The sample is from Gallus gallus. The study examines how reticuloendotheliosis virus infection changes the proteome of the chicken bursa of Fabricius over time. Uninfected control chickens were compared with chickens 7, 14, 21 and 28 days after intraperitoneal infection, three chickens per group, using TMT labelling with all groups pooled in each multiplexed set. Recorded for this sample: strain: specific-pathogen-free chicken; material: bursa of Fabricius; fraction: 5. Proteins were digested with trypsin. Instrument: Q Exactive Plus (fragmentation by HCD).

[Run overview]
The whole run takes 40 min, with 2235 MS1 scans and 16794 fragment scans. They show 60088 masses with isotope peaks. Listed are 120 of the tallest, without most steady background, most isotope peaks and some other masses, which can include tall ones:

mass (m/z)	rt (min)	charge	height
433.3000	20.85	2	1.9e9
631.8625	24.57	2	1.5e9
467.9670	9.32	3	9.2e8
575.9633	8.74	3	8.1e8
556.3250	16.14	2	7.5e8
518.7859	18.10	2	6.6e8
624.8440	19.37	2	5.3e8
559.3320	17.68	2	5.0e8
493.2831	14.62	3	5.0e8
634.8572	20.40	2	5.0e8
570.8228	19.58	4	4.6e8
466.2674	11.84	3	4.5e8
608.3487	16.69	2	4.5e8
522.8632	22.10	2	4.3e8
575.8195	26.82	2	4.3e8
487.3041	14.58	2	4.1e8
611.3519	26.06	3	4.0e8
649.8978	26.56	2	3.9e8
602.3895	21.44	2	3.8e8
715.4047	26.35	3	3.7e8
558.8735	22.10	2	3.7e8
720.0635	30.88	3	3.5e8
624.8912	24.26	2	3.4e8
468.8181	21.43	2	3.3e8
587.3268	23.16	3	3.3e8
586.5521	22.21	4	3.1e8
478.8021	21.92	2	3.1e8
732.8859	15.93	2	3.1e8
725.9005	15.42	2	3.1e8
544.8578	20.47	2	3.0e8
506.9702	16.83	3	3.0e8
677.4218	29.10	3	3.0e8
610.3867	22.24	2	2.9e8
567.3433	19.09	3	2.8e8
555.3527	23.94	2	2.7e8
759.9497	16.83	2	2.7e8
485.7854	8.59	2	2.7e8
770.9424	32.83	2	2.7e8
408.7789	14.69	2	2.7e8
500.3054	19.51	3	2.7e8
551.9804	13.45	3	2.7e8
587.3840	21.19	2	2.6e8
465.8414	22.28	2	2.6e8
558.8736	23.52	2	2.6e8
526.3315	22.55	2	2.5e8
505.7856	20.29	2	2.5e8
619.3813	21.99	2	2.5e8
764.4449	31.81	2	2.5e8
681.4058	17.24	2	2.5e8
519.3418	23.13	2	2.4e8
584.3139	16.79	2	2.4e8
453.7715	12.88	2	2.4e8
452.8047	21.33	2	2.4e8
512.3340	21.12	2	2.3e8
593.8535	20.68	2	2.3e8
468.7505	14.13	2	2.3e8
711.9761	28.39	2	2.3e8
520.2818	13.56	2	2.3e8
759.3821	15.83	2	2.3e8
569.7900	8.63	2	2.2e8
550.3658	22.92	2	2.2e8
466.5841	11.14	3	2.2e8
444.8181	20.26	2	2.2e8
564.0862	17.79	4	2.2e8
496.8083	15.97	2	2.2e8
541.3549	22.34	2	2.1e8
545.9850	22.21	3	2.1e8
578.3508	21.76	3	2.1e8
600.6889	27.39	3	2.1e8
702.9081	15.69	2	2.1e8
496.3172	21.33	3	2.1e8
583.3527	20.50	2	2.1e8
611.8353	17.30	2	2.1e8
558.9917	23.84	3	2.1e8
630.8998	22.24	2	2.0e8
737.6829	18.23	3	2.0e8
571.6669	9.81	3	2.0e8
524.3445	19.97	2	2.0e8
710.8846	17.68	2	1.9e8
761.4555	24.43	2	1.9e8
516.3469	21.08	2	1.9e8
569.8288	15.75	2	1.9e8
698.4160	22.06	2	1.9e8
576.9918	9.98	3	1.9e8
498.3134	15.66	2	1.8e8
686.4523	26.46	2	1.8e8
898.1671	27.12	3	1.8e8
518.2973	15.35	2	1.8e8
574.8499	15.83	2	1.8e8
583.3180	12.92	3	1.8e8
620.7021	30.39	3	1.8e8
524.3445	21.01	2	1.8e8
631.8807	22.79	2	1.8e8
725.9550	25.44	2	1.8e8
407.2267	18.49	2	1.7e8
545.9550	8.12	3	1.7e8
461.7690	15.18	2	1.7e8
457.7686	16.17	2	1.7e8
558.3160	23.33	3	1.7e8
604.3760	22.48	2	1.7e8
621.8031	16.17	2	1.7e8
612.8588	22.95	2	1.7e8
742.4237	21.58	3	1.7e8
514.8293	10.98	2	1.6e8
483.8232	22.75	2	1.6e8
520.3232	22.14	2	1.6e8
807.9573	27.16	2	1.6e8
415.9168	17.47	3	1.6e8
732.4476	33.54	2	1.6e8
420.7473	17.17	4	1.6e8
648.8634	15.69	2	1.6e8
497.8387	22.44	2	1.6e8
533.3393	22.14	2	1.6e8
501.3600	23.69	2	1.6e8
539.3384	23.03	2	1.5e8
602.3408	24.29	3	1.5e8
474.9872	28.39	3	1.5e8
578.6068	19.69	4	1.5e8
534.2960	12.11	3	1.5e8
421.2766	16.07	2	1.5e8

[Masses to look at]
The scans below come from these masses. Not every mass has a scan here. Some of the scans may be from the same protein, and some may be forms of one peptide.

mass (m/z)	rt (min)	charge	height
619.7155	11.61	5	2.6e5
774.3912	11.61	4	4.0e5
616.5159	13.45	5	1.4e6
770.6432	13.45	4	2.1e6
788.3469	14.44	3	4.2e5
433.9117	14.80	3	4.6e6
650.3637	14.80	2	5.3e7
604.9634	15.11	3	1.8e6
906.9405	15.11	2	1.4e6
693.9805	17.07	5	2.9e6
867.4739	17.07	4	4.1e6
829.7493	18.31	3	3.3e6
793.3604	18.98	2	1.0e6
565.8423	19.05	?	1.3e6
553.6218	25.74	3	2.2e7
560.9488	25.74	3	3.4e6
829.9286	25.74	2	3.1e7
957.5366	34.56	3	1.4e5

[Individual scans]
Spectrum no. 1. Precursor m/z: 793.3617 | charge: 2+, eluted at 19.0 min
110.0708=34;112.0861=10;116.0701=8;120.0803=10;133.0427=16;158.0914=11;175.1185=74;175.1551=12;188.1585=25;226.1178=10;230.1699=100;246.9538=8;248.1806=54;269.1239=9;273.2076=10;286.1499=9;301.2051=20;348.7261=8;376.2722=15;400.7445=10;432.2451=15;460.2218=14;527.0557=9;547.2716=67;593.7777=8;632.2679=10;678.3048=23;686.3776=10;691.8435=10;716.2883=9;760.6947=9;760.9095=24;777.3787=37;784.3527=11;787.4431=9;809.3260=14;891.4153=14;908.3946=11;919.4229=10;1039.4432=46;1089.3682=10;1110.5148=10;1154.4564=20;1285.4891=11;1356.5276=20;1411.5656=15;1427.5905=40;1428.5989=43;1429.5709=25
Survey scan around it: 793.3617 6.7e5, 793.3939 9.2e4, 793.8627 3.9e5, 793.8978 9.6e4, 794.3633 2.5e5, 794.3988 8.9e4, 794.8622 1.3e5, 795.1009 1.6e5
Call: [TMT6plex]-AMDMVNTC[Carbamidomethyl]MQR (prob. 99%)
Source protein: FYVE, RhoGEF and PH domain containing 3 (FGD3, A0A1D5NVP9)
Fragment assignments: 230.1699 intact tag, 175.1185 y1, 547.2716 b3, 1039.4432 y8, 777.3787 b5, 678.3048 b4, 301.2051 b1, 1154.4564 y9, 133.0427 immonium C(cam), 1411.5656 b10, 432.2451 b2, 809.3260 y6, 891.4153 b6, 908.3946 y7, 1285.4891 y10, 784.3527 prec-H2O(2+), 158.0914 y1-NH3, 112.0861 immonium R-NH3, 273.2076 a1, 286.1499 y2-NH3

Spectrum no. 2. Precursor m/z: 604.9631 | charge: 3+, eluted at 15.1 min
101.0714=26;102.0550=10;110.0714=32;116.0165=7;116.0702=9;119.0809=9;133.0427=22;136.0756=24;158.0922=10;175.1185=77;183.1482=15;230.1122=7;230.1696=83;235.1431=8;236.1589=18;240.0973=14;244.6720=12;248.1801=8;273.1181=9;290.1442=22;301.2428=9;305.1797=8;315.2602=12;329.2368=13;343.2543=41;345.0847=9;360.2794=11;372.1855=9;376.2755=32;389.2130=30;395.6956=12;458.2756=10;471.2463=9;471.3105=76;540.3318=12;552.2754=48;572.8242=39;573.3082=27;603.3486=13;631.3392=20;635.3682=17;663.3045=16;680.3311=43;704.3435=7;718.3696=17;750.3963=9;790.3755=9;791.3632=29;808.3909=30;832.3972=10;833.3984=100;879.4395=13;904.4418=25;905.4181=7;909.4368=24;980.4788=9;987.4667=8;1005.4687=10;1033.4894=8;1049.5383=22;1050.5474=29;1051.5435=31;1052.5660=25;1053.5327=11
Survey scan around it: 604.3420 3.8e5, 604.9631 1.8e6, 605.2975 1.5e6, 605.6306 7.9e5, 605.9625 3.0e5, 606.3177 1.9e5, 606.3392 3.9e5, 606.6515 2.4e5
Call: [TMT6plex]-IQC[Carbamidomethyl]SDATQQYVDR (prob. 99%)
Source protein: heme oxygenase (biliverdin-producing) (HMOX2, A0A8V0YZF8)
Fragment assignments: 833.3984 b5, 230.1696 intact tag, 175.1185 y1, 471.3105 b2, 552.2754 y4, 680.3311 y5, 343.2543 b1, 808.3909 y6, 389.2130 y3, 791.3632 y6-NH3, 101.0714 immonium Q, 904.4418 b6, 909.4368 y7, 136.0756 immonium Y, 133.0427 immonium C(cam), 290.1442 y2, 631.3392 b3, 718.3696 b4, 663.3045 y5-NH3, 603.3486 a3, 315.2602 a1, 395.6956 y6-H2O(2+), 158.0922 y1-NH3, 372.1855 y3-NH3, 980.4788 y8, 790.3755 y6-H2O, 273.1181 y2-NH3, 987.4667 b7-H2O, 230.1122 internal-TQ

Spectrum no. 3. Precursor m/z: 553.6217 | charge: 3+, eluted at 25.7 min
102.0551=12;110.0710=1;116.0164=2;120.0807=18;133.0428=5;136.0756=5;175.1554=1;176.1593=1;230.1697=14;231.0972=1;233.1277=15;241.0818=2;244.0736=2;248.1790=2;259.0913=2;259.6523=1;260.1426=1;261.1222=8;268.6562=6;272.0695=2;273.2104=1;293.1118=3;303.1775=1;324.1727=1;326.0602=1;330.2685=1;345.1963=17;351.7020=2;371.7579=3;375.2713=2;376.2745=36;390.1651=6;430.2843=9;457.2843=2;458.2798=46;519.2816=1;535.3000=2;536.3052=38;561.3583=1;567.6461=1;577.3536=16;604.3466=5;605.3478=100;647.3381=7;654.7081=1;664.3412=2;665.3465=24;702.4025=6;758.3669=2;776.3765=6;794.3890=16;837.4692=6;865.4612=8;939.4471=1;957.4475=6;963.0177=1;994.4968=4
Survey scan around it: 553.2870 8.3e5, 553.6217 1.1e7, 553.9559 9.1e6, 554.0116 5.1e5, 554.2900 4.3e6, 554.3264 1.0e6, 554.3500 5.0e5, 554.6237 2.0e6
Call: [TMT6plex]-DLFPYEEC[Carbamidomethyl]K[TMT6plex] (prob. 99%)
Source protein: Heparin binding growth factor (HDGF, A0A8V1AE27)
Fragment assignments: 605.3478 b3, 458.2798 b2, 536.3052 y2, 376.2745 y1, 665.3465 y3, 120.0807 immonium F, 345.1963 b1, 794.3890 y4, 577.3536 a3, 233.1277 internal-PY-CO, 230.1697 intact tag, 102.0551 immonium E, 430.2843 a2, 865.4612 b5, 261.1222 internal-PY, 647.3381 y3-H2O, 837.4692 a5, 776.3765 y4-H2O, 390.1651 internal-PYE, 702.4025 b4, 957.4475 y5, 268.6562 y2(2+), 133.0428 immonium C(cam), 136.0756 immonium Y, 994.4968 b6, 293.1118 internal-YE, 241.0818 internal-EE-H2O, 259.0913 internal-EE, 260.1426 y2-NH3(2+), 324.1727 y3-H2O(2+), 519.2816 y2-NH3, 231.0972 internal-EE-CO, 939.4471 y5-H2O

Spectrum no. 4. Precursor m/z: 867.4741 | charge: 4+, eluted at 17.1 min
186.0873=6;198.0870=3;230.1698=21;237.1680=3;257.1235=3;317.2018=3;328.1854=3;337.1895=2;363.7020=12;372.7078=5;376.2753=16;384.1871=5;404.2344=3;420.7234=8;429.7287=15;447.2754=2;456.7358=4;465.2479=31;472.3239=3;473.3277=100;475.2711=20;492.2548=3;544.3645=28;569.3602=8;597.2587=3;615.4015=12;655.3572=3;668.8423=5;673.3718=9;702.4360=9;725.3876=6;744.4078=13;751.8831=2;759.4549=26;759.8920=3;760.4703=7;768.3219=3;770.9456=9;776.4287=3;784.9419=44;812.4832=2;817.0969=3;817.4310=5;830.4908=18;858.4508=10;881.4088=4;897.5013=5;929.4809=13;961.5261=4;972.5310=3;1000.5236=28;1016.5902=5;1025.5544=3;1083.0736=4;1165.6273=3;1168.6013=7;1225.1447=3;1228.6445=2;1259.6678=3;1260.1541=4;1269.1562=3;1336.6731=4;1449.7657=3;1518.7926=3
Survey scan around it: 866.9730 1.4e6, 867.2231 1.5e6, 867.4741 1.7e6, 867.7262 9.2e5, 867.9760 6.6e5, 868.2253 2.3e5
Call: [TMT6plex]-SSAPTANAAPNK[TMT6plex]PQQQDGNLSVAGSAAPK[TMT6plex] picked at isotope +2 (prob. 99%)
Source protein: Replication protein A 70 kDa DNA-binding subunit (RPA1, Q5ZJJ2)
Fragment assignments: 473.3277 y2, 784.9419 b12(2+), 1000.5236 b9, 544.3645 y3, 759.4549 y6, 230.1698 intact tag, 475.2711 b3, 830.4908 y7, 376.2753 y1, 744.4078 b6, 929.4809 b8, 615.4015 y4, 858.4508 b7, 673.3718 b5, 702.4360 y5, 569.3602 internal-PNK[TMT6plex], 1168.6013 b19(2+), 186.0873 internal-AN, 384.1871 internal-PTAN, 897.5013 b14(2+), 1016.5902 y9, 1083.0736 b17(2+), 961.5261 b15(2+), 1260.1541 b21-NH3(2+), 655.3572 b5-H2O, 237.1680 y2(2+), 1025.5544 b16(2+), 404.2344 b2, 776.4287 b12-NH3(2+), 1225.1447 b20(2+), 317.2018 b1, 972.5310 a9, 597.2587 internal-PQQQD, 257.1235 internal-QQ, 812.4832 y7-H2O, 447.2754 a3

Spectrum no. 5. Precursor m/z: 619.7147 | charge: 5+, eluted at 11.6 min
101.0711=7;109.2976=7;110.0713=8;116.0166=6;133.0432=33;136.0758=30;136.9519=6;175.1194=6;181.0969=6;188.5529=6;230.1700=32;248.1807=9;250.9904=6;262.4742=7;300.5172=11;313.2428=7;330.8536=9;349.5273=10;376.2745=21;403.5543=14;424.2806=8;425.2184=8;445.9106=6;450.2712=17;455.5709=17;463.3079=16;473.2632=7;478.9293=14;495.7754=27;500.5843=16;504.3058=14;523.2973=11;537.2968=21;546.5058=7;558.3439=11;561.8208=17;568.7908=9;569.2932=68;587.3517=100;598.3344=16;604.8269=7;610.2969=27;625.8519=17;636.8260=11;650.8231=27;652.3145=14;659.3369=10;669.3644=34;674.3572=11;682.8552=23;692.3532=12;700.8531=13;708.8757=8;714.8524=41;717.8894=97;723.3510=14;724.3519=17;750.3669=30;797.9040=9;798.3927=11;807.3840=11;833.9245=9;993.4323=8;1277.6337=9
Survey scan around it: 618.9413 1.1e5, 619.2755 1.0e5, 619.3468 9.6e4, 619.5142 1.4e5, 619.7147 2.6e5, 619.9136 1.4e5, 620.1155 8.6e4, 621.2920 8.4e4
Call: [TMT6plex]-K[TMT6plex]ENC[Carbamidomethyl]M[Oxidation]YQAC[Carbamidomethyl]PSQDC[Carbamidomethyl]NK[TMT6plex]K[TMT6plex] picked at isotope +1 (prob. 99%)
Source protein: Replication protein A 70 kDa DNA-binding subunit (RPA1, Q5ZJJ2)
Fragment assignments: 717.8894 y8(2+), 569.2932 b5(2+), 714.8524 b7(2+), 669.3644 y7(2+), 133.0432 immonium C(cam), 230.1700 intact tag, 750.3669 b8(2+), 136.0758 immonium Y, 495.7754 b4(2+), 650.8231 b6(2+), 376.2745 y1, 625.8519 y6(2+), 561.8208 y5(2+), 504.3058 y4(2+), 478.9293 y8(3+), 797.9040 y9(2+), 101.0711 immonium Q

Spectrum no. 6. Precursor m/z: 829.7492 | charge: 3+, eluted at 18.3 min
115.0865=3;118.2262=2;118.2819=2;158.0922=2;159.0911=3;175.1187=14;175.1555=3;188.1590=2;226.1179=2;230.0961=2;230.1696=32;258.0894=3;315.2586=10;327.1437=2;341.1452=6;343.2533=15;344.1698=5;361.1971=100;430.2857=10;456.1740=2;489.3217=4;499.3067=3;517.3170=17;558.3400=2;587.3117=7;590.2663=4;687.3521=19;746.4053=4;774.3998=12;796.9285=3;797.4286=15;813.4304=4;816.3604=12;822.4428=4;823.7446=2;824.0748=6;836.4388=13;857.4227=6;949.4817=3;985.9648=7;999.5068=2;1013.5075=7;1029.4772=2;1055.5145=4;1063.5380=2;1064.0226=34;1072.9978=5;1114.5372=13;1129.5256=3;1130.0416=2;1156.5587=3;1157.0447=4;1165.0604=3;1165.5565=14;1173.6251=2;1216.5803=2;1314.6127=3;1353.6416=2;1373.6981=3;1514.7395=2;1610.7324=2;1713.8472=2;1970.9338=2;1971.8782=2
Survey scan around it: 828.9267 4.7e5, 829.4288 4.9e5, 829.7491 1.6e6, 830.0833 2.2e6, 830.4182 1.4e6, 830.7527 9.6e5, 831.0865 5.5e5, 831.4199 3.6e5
Call: [TMT6plex]-ISSPC[Carbamidomethyl]PQDAEK[TMT6plex]PENDWR (prob. 99%)
Source protein: Sorbin and SH3 domain containing 1 (SORBS1, A0A8V0ZRL0)
Fragment assignments: 361.1971 y2, 1064.0226 b15(2+), 230.1696 intact tag, 687.3521 y9(2+), 517.3170 b3, 343.2533 b1, 175.1187 y1, 1114.5372 b8, 836.4388 b11(2+), 774.3998 b5, 816.3604 y6, 430.2857 b2, 315.2586 a1, 985.9648 y14(2+), 587.3117 y7(2+), 824.0748 prec-NH3(3+), 341.1452 internal-PQD, 857.4227 y12(2+), 1072.9978 y16(2+), 344.1698 y2-NH3, 489.3217 a3, 746.4053 a5, 1055.5145 b15-NH3(2+), 590.2663 y4, 1314.6127 b10, 258.0894 internal-PC[Carbamidomethyl], 499.3067 b3-H2O, 159.0911 immonium W, 1373.6981 y9, 949.4817 b13(2+), 823.7446 prec-H2O(3+), 1029.4772 y15(2+), 1970.9338 y14, 456.1740 internal-PEND, 1173.6251 y7, 1713.8472 y12, 158.0922 y1-NH3, 999.5068 b7, 226.1179 internal-PQ, 230.0961 internal-PC[Carbamidomethyl]-CO, 558.3400 internal-AEK[TMT6plex]

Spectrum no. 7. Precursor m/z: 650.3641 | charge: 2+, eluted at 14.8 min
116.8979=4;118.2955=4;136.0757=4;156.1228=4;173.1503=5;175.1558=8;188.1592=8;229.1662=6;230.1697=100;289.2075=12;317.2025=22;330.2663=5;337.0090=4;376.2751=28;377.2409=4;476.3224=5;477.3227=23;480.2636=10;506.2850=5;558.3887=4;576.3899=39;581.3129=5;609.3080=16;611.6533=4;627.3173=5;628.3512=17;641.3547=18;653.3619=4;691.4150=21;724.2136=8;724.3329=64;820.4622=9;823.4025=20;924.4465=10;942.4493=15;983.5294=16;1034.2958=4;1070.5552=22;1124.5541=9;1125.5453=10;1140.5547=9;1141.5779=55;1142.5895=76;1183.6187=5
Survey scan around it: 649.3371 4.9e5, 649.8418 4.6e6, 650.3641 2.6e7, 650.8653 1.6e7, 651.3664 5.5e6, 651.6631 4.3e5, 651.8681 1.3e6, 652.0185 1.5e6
Call: [TMT6plex]-SYEDVTK[TMT6plex] (prob. 99%)
Source protein: Replication protein A 70 kDa DNA-binding subunit (RPA1, Q5ZJJ2)
Fragment assignments: 230.1697 intact tag, 724.3329 b4, 576.3899 y3, 376.2751 y1, 477.3227 y2, 317.2025 b1, 691.4150 y4, 823.4025 b5, 641.3547 prec-H2O(2+), 609.3080 b3, 983.5294 y6, 289.2075 a1, 924.4465 b6, 480.2636 b2, 820.4622 y5, 581.3129 a3, 558.3887 y3-H2O, 136.0757 immonium Y

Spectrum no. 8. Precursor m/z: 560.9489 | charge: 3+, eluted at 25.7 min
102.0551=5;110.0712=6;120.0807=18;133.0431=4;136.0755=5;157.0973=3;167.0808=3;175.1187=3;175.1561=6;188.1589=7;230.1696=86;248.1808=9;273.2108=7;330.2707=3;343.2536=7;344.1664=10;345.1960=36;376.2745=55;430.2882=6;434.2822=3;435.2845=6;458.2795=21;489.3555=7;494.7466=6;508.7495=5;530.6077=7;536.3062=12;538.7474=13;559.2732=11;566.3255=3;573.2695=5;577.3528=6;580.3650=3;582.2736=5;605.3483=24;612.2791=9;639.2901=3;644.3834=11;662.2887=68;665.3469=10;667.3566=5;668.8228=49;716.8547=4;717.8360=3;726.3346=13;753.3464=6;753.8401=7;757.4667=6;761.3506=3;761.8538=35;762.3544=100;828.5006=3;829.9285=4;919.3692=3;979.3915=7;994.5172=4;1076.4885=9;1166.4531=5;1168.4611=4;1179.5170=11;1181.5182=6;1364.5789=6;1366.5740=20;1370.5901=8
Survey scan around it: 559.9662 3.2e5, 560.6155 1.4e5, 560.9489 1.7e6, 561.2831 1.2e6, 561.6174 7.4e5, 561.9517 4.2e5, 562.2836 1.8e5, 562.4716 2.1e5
Compared with scan 3, this peptide measures about 21.98 Da heavier. Recurring here: scan 3's b1, b2, b3, y1, y2 and y3.
Call: [TMT6plex]-DLFPYEEC[Carbamidomethyl]K[TMT6plex] with a sodium ion in place of a proton (+21.982 Da) (unlocalised) (prob. 90%)
Source protein: Heparin binding growth factor (HDGF, A0A8V1AE27)
Fragment assignments: 230.1696 intact tag, 376.2745 y1, 668.8228 y8(2+), 345.1960 b1, 605.3483 b3, 458.2795 b2, 120.0807 immonium F, 538.7474 y6(2+), 536.3062 y2, 665.3469 y3, 1076.4885 y6, 612.2791 y7(2+), 430.2882 a2, 577.3528 a3, 102.0551 immonium E, 136.0755 immonium Y, 133.0431 immonium C(cam)

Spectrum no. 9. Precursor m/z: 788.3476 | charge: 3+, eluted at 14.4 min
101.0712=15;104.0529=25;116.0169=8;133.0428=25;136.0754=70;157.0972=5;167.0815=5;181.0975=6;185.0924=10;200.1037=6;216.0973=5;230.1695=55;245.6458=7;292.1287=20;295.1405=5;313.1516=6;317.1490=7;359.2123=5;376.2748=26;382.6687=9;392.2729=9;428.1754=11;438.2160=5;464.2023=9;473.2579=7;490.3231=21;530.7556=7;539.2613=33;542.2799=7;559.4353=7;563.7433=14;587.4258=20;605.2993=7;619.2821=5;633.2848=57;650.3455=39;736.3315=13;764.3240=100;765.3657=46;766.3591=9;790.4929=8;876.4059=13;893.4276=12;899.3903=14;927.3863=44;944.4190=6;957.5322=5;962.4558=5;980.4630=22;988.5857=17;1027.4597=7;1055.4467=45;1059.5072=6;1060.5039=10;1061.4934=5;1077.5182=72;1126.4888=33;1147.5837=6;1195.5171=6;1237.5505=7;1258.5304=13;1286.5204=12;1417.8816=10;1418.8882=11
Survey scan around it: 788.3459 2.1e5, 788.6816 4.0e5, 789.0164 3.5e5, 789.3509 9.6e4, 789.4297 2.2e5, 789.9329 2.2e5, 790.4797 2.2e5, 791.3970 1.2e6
Call: [TMT6plex]-ENC[Carbamidomethyl]MYQAC[Carbamidomethyl]PSQDC[Carbamidomethyl]NK[TMT6plex] (prob. 99%)
Source protein: Replication protein A 70 kDa DNA-binding subunit (RPA1, Q5ZJJ2)
Fragment assignments: 764.3240 b4, 1077.5182 y7, 136.0754 immonium Y, 633.2848 b3, 230.1695 intact tag, 765.3657 y4, 1055.4467 b6, 927.3863 b5, 650.3455 y3, 539.2613 y7(2+), 1126.4888 b7, 376.2748 y1, 104.0529 immonium M, 133.0428 immonium C(cam), 980.4630 y6, 490.3231 y2, 292.1287 internal-YQ, 101.0712 immonium Q, 899.3903 a5, 876.4059 y5-NH3, 736.3315 a4, 1286.5204 b8, 893.4276 y5, 428.1754 internal-PSQD, 1060.5039 y7-NH3, 185.0924 internal-PS, 1237.5505 y8, 473.2579 b2, 605.2993 a3, 530.7556 y7-NH3(2+), 313.1516 internal-PSQ, 1059.5072 y7-H2O, 200.1037 internal-QA, 438.2160 y5-H2O(2+), 167.0815 internal-PS-H2O, 295.1405 internal-PSQ-H2O, 157.0972 internal-PS-CO, 962.4558 y6-H2O, 216.0973 internal-SQ, 619.2821 y8(2+), 359.2123 b1

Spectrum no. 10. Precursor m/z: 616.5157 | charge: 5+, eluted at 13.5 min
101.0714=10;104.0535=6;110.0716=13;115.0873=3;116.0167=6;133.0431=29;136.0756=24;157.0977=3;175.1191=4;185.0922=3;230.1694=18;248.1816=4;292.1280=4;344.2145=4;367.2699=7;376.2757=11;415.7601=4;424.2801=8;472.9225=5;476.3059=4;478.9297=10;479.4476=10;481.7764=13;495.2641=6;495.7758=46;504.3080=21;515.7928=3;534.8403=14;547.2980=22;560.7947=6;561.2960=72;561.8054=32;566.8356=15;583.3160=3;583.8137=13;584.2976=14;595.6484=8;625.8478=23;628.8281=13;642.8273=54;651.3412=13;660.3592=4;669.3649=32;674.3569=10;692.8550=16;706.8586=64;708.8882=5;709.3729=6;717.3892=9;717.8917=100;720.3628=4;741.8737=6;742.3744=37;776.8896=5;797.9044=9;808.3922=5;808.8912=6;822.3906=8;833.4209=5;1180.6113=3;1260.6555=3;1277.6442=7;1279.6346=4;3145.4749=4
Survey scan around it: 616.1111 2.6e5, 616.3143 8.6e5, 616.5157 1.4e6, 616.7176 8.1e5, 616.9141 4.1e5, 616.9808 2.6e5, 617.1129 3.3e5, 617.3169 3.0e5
Call: [TMT6plex]-K[TMT6plex]ENC[Carbamidomethyl]MYQAC[Carbamidomethyl]PSQDC[Carbamidomethyl]NK[TMT6plex]K[TMT6plex] picked at isotope +1 (prob. 99%)
Source protein: Replication protein A 70 kDa DNA-binding subunit (RPA1, Q5ZJJ2)
Fragment assignments: 717.8917 y8(2+), 561.2960 b5(2+), 706.8586 b7(2+), 642.8273 b6(2+), 495.7758 b4(2+), 742.3744 b8(2+), 669.3649 y7(2+), 133.0431 immonium C(cam), 136.0756 immonium Y, 625.8478 y6(2+), 504.3080 y4(2+), 230.1694 intact tag, 376.2757 y1, 101.0714 immonium Q, 478.9297 y8(3+), 797.9044 y9(2+), 822.3906 b9(2+), 367.2699 y2(2+), 709.3729 y8-NH3(2+), 104.0535 immonium M, 708.8882 y8-H2O(2+), 833.4209 y10(2+), 292.1280 internal-YQ, 660.3592 y7-H2O(2+), 415.7601 b3(2+), 185.0922 internal-PS, 157.0977 internal-PS-CO

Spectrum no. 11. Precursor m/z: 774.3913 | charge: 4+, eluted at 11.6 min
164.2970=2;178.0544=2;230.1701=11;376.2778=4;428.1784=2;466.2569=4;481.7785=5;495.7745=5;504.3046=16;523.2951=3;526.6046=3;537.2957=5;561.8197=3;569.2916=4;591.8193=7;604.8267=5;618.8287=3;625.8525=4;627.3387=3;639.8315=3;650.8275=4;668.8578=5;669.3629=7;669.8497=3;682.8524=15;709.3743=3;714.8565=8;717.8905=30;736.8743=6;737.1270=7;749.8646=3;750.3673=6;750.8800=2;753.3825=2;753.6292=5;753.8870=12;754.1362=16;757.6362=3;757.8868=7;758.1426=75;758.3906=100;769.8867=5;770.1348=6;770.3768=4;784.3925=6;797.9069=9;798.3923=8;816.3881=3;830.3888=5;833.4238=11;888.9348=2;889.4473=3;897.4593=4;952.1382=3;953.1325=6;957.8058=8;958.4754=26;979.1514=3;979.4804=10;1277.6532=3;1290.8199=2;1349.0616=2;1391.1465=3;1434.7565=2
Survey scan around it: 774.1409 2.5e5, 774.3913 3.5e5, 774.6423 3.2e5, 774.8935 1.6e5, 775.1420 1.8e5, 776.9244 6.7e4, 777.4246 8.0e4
Call: [TMT6plex]-K[TMT6plex]ENC[Carbamidomethyl]M[Oxidation]YQAC[Carbamidomethyl]PSQDC[Carbamidomethyl]NK[TMT6plex]K[TMT6plex] picked at isotope +1 (prob. 99%)
Source protein: Replication protein A 70 kDa DNA-binding subunit (RPA1, Q5ZJJ2)
Fragment assignments: 758.3906 prec-CH4SO(4+) M+1, 758.1426 prec-CH4SO(4+), 717.8905 y8(2+), 504.3046 y4(2+), 833.4238 y10(2+), 230.1701 intact tag, 797.9069 y9(2+), 714.8565 b7(2+), 669.3629 y7(2+), 770.1348 prec-NH3(4+) M+1, 750.3673 b8(2+), 495.7745 b4(2+), 769.8867 prec-NH3(4+), 830.3888 b9(2+), 897.4593 y11(2+), 569.2916 b5(2+), 376.2778 y1, 625.8525 y6(2+), 650.8275 b6(2+), 561.8197 y5(2+), 709.3743 y8-NH3(2+), 428.1784 internal-PSQD, 1434.7565 y8, 888.9348 y11-NH3(2+)

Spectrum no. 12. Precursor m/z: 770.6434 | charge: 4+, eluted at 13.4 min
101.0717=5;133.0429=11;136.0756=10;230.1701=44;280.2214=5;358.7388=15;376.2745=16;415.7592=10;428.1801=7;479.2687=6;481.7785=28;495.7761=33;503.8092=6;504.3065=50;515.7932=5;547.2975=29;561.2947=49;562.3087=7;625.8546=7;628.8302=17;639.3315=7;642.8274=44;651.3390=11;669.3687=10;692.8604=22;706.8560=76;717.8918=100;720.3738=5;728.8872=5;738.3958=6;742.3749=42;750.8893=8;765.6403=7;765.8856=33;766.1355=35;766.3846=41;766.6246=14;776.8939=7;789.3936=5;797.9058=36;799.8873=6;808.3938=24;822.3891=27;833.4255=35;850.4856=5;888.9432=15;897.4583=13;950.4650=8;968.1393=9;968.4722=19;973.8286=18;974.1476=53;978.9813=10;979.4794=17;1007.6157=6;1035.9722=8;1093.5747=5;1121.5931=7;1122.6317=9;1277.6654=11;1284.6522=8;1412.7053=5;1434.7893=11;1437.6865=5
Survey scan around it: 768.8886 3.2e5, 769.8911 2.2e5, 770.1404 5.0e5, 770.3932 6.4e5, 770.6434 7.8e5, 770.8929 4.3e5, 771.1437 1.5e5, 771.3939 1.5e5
Call: [TMT6plex]-K[TMT6plex]ENC[Carbamidomethyl]MYQAC[Carbamidomethyl]PSQDC[Carbamidomethyl]NK[TMT6plex]K[TMT6plex] picked at isotope +2 (prob. 99%)
Source protein: Replication protein A 70 kDa DNA-binding subunit (RPA1, Q5ZJJ2)
Fragment assignments: 717.8918 y8(2+), 706.8560 b7(2+), 504.3065 y4(2+), 561.2947 b5(2+), 230.1701 intact tag, 642.8274 b6(2+), 742.3749 b8(2+), 766.3846 prec-NH3(4+) M+2, 797.9058 y9(2+), 766.1355 prec-NH3(4+) M+1, 833.4255 y10(2+), 495.7761 b4(2+), 765.8856 prec-NH3(4+), 822.3891 b9(2+), 979.4794 y12(2+) M+1, 376.2745 y1, 358.7388 b2(2+), 888.9432 y11-NH3(2+), 897.4583 y11(2+), 1434.7893 y8, 133.0429 immonium C(cam), 978.9813 y12(2+), 136.0756 immonium Y, 669.3687 y7(2+), 415.7592 b3(2+), 1122.6317 y5, 1284.6522 b6, 1035.9722 b13(2+), 765.6403 prec-H2O(4+), 625.8546 y6(2+), 1121.5931 b5, 428.1801 internal-PSQD, 1007.6157 y4, 1412.7053 b7, 101.0717 immonium Q, 789.3936 y9-NH3(2+)

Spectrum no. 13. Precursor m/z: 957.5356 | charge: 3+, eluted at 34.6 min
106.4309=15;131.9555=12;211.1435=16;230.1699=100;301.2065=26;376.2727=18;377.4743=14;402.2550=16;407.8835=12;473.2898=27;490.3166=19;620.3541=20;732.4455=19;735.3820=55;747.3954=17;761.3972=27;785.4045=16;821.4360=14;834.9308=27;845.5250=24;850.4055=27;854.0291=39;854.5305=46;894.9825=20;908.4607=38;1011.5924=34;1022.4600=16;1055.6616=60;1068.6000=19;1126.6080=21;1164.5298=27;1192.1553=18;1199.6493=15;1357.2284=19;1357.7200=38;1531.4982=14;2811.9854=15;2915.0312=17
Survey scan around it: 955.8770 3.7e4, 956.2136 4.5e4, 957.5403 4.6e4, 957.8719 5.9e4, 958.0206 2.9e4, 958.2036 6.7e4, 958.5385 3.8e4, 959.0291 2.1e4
Call: [TMT6plex]-ATAFN[Deamidated]DQADK[TMT6plex]FFPLIELNK[TMT6plex] (prob. 99%)
Source protein: Replication protein A 70 kDa DNA-binding subunit (RPA1, Q5ZJJ2)
Fragment assignments: 230.1699 intact tag, 1055.6616 y7, 735.3820 b5, 854.5305 y10(2+) M+1, 854.0291 y10(2+), 908.4607 b12(2+), 761.3972 b10(2+), 850.4055 b6, 834.9308 b11(2+), 473.2898 b3, 1164.5298 b9, 301.2065 b1, 845.5250 y5, 620.3541 b4, 732.4455 y4, 1068.6000 y14(2+), 490.3166 y2, 376.2727 y1, 211.1435 internal-PL, 402.2550 b2, 1199.6493 y16(2+)

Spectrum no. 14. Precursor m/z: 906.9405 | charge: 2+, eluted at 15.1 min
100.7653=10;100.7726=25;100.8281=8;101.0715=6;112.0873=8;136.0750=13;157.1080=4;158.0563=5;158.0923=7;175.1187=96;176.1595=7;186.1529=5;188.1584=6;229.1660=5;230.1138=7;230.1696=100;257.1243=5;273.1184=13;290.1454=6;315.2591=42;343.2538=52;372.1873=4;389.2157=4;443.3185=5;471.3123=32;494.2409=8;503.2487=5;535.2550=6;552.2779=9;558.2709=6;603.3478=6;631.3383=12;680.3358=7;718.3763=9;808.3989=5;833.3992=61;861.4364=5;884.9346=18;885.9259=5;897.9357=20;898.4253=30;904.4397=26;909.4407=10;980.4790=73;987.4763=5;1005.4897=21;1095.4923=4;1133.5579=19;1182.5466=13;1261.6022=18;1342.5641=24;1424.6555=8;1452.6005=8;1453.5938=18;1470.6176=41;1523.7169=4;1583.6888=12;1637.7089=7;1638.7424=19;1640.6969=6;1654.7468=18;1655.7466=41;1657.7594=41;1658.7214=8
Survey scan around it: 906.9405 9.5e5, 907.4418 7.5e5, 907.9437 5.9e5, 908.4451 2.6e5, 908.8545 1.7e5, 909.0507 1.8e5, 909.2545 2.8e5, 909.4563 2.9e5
The same neutral mass as scan 2, at another charge and at about the same time. The peaks in common include that scan's y1, y2, y3, y4, y5, y6, y7 and y8.
Call: [TMT6plex]-IQC[Carbamidomethyl]SDATQQYVDR (prob. 99%)
Source protein: heme oxygenase (biliverdin-producing) (HMOX2, A0A8V0YZF8)
Fragment assignments: 230.1696 intact tag, 175.1187 y1, 980.4790 y8, 833.3992 b5, 343.2538 b1, 315.2591 a1, 1470.6176 y12, 471.3123 b2, 898.4253 prec-NH3(2+), 904.4397 b6, 1342.5641 y11, 1005.4897 b7, 897.9357 prec-H2O(2+), 1638.7424 b12, 1133.5579 b8, 1453.5938 y12-NH3, 1261.6022 b9, 1182.5466 y10, 136.0750 immonium Y, 273.1184 y2-NH3, 631.3383 b3, 909.4407 y7, 552.2779 y4, 718.3763 b4, 112.0873 immonium R-NH3, 1452.6005 y12-H2O, 1424.6555 b10, 158.0923 y1-NH3, 680.3358 y5, 230.1138 internal-TQ, 290.1454 y2, 101.0715 immonium Q, 603.3478 a3, 535.2550 y4-NH3, 987.4763 b7-H2O, 443.3185 a2, 257.1243 internal-QQ, 808.3989 y6, 372.1873 y3-NH3, 1523.7169 b11, 389.2157 y3, 157.1080 y1-H2O, 1095.4923 y9

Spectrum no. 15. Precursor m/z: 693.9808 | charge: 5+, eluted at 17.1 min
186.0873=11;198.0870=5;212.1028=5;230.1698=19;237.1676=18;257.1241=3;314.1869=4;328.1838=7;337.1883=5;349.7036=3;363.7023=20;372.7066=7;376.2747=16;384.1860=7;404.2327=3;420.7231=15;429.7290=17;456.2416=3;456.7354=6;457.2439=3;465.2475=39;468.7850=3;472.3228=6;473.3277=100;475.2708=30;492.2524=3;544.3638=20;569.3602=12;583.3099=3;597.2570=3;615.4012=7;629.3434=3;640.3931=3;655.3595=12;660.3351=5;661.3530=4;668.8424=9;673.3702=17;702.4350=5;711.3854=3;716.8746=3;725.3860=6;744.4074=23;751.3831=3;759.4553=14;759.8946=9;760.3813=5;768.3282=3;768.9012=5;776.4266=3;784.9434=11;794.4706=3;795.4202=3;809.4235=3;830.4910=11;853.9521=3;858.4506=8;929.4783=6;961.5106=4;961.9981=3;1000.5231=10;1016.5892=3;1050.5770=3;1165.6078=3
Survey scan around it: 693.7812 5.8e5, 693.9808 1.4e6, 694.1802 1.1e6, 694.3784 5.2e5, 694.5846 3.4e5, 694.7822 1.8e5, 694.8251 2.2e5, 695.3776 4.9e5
Call: [TMT6plex]-SSAPTANAAPNK[TMT6plex]PQQQDGNLSVAGSAAPK[TMT6plex] picked at isotope +1 (prob. 99%)
Source protein: Replication protein A 70 kDa DNA-binding subunit (RPA1, Q5ZJJ2)
Fragment assignments: 473.3277 y2, 475.2708 b3, 744.4074 b6, 544.3638 y3, 230.1698 intact tag, 237.1676 y2(2+), 673.3702 b5, 376.2747 y1, 759.4553 y6, 569.3602 internal-PNK[TMT6plex], 655.3595 b5-H2O, 186.0873 internal-AN, 784.9434 b12(2+), 830.4910 y7, 1000.5231 b9, 858.4506 b7, 615.4012 y4, 384.1860 internal-PTAN, 929.4783 b8, 212.1028 internal-PN, 702.4350 y5, 257.1241 internal-QQ, 1016.5892 y9, 776.4266 b12-NH3(2+), 794.4706 internal-PNK[TMT6plex]PQ, 404.2327 b2, 597.2570 internal-PQQQD, 640.3931 internal-APNK[TMT6plex]

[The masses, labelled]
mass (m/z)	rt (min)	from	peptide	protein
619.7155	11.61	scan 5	[TMT6plex]-K[TMT6plex]ENC[Carbamidomethyl]M[Oxidation]YQAC[Carbamidomethyl]PSQDC[Carbamidomethyl]NK[TMT6plex]K[TMT6plex] picked at isotope +1	RPA1
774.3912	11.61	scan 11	[TMT6plex]-K[TMT6plex]ENC[Carbamidomethyl]M[Oxidation]YQAC[Carbamidomethyl]PSQDC[Carbamidomethyl]NK[TMT6plex]K[TMT6plex] picked at isotope +1	RPA1
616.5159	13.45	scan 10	[TMT6plex]-K[TMT6plex]ENC[Carbamidomethyl]MYQAC[Carbamidomethyl]PSQDC[Carbamidomethyl]NK[TMT6plex]K[TMT6plex] picked at isotope +1	RPA1
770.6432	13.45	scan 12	[TMT6plex]-K[TMT6plex]ENC[Carbamidomethyl]MYQAC[Carbamidomethyl]PSQDC[Carbamidomethyl]NK[TMT6plex]K[TMT6plex] picked at isotope +2	RPA1
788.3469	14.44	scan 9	[TMT6plex]-ENC[Carbamidomethyl]MYQAC[Carbamidomethyl]PSQDC[Carbamidomethyl]NK[TMT6plex]	RPA1
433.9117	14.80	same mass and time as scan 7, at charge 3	[TMT6plex]-SYEDVTK[TMT6plex]	RPA1
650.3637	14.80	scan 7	[TMT6plex]-SYEDVTK[TMT6plex]	RPA1
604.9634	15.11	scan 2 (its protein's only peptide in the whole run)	[TMT6plex]-IQC[Carbamidomethyl]SDATQQYVDR	HMOX2 (rests on one peptide)
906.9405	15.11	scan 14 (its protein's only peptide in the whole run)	[TMT6plex]-IQC[Carbamidomethyl]SDATQQYVDR	HMOX2 (rests on one peptide)
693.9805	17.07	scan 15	[TMT6plex]-SSAPTANAAPNK[TMT6plex]PQQQDGNLSVAGSAAPK[TMT6plex] picked at isotope +1	RPA1
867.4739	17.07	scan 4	[TMT6plex]-SSAPTANAAPNK[TMT6plex]PQQQDGNLSVAGSAAPK[TMT6plex] picked at isotope +2	RPA1
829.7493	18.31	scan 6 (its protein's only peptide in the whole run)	[TMT6plex]-ISSPC[Carbamidomethyl]PQDAEK[TMT6plex]PENDWR	SORBS1 (rests on one peptide)
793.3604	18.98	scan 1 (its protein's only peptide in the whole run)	[TMT6plex]-AMDMVNTC[Carbamidomethyl]MQR	FGD3 (rests on one peptide)
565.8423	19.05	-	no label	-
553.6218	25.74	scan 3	[TMT6plex]-DLFPYEEC[Carbamidomethyl]K[TMT6plex]	HDGF
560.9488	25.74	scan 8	[TMT6plex]-DLFPYEEC[Carbamidomethyl]K[TMT6plex] + a sodium ion in place of a proton (+21.982 Da) (site open)	HDGF
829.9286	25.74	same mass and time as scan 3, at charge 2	[TMT6plex]-DLFPYEEC[Carbamidomethyl]K[TMT6plex]	HDGF
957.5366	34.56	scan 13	[TMT6plex]-ATAFN[Deamidated]DQADK[TMT6plex]FFPLIELNK[TMT6plex]	RPA1

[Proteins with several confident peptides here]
- Scans 4, 5, 7, 9, 10, 11, 12, 13 and 15: 5 peptides of Replication protein A 70 kDa DNA-binding subunit (RPA1, Q5ZJJ2). These scans cover residues 126-154, 232-250, 322-328 and 470-486 of its 614 residues.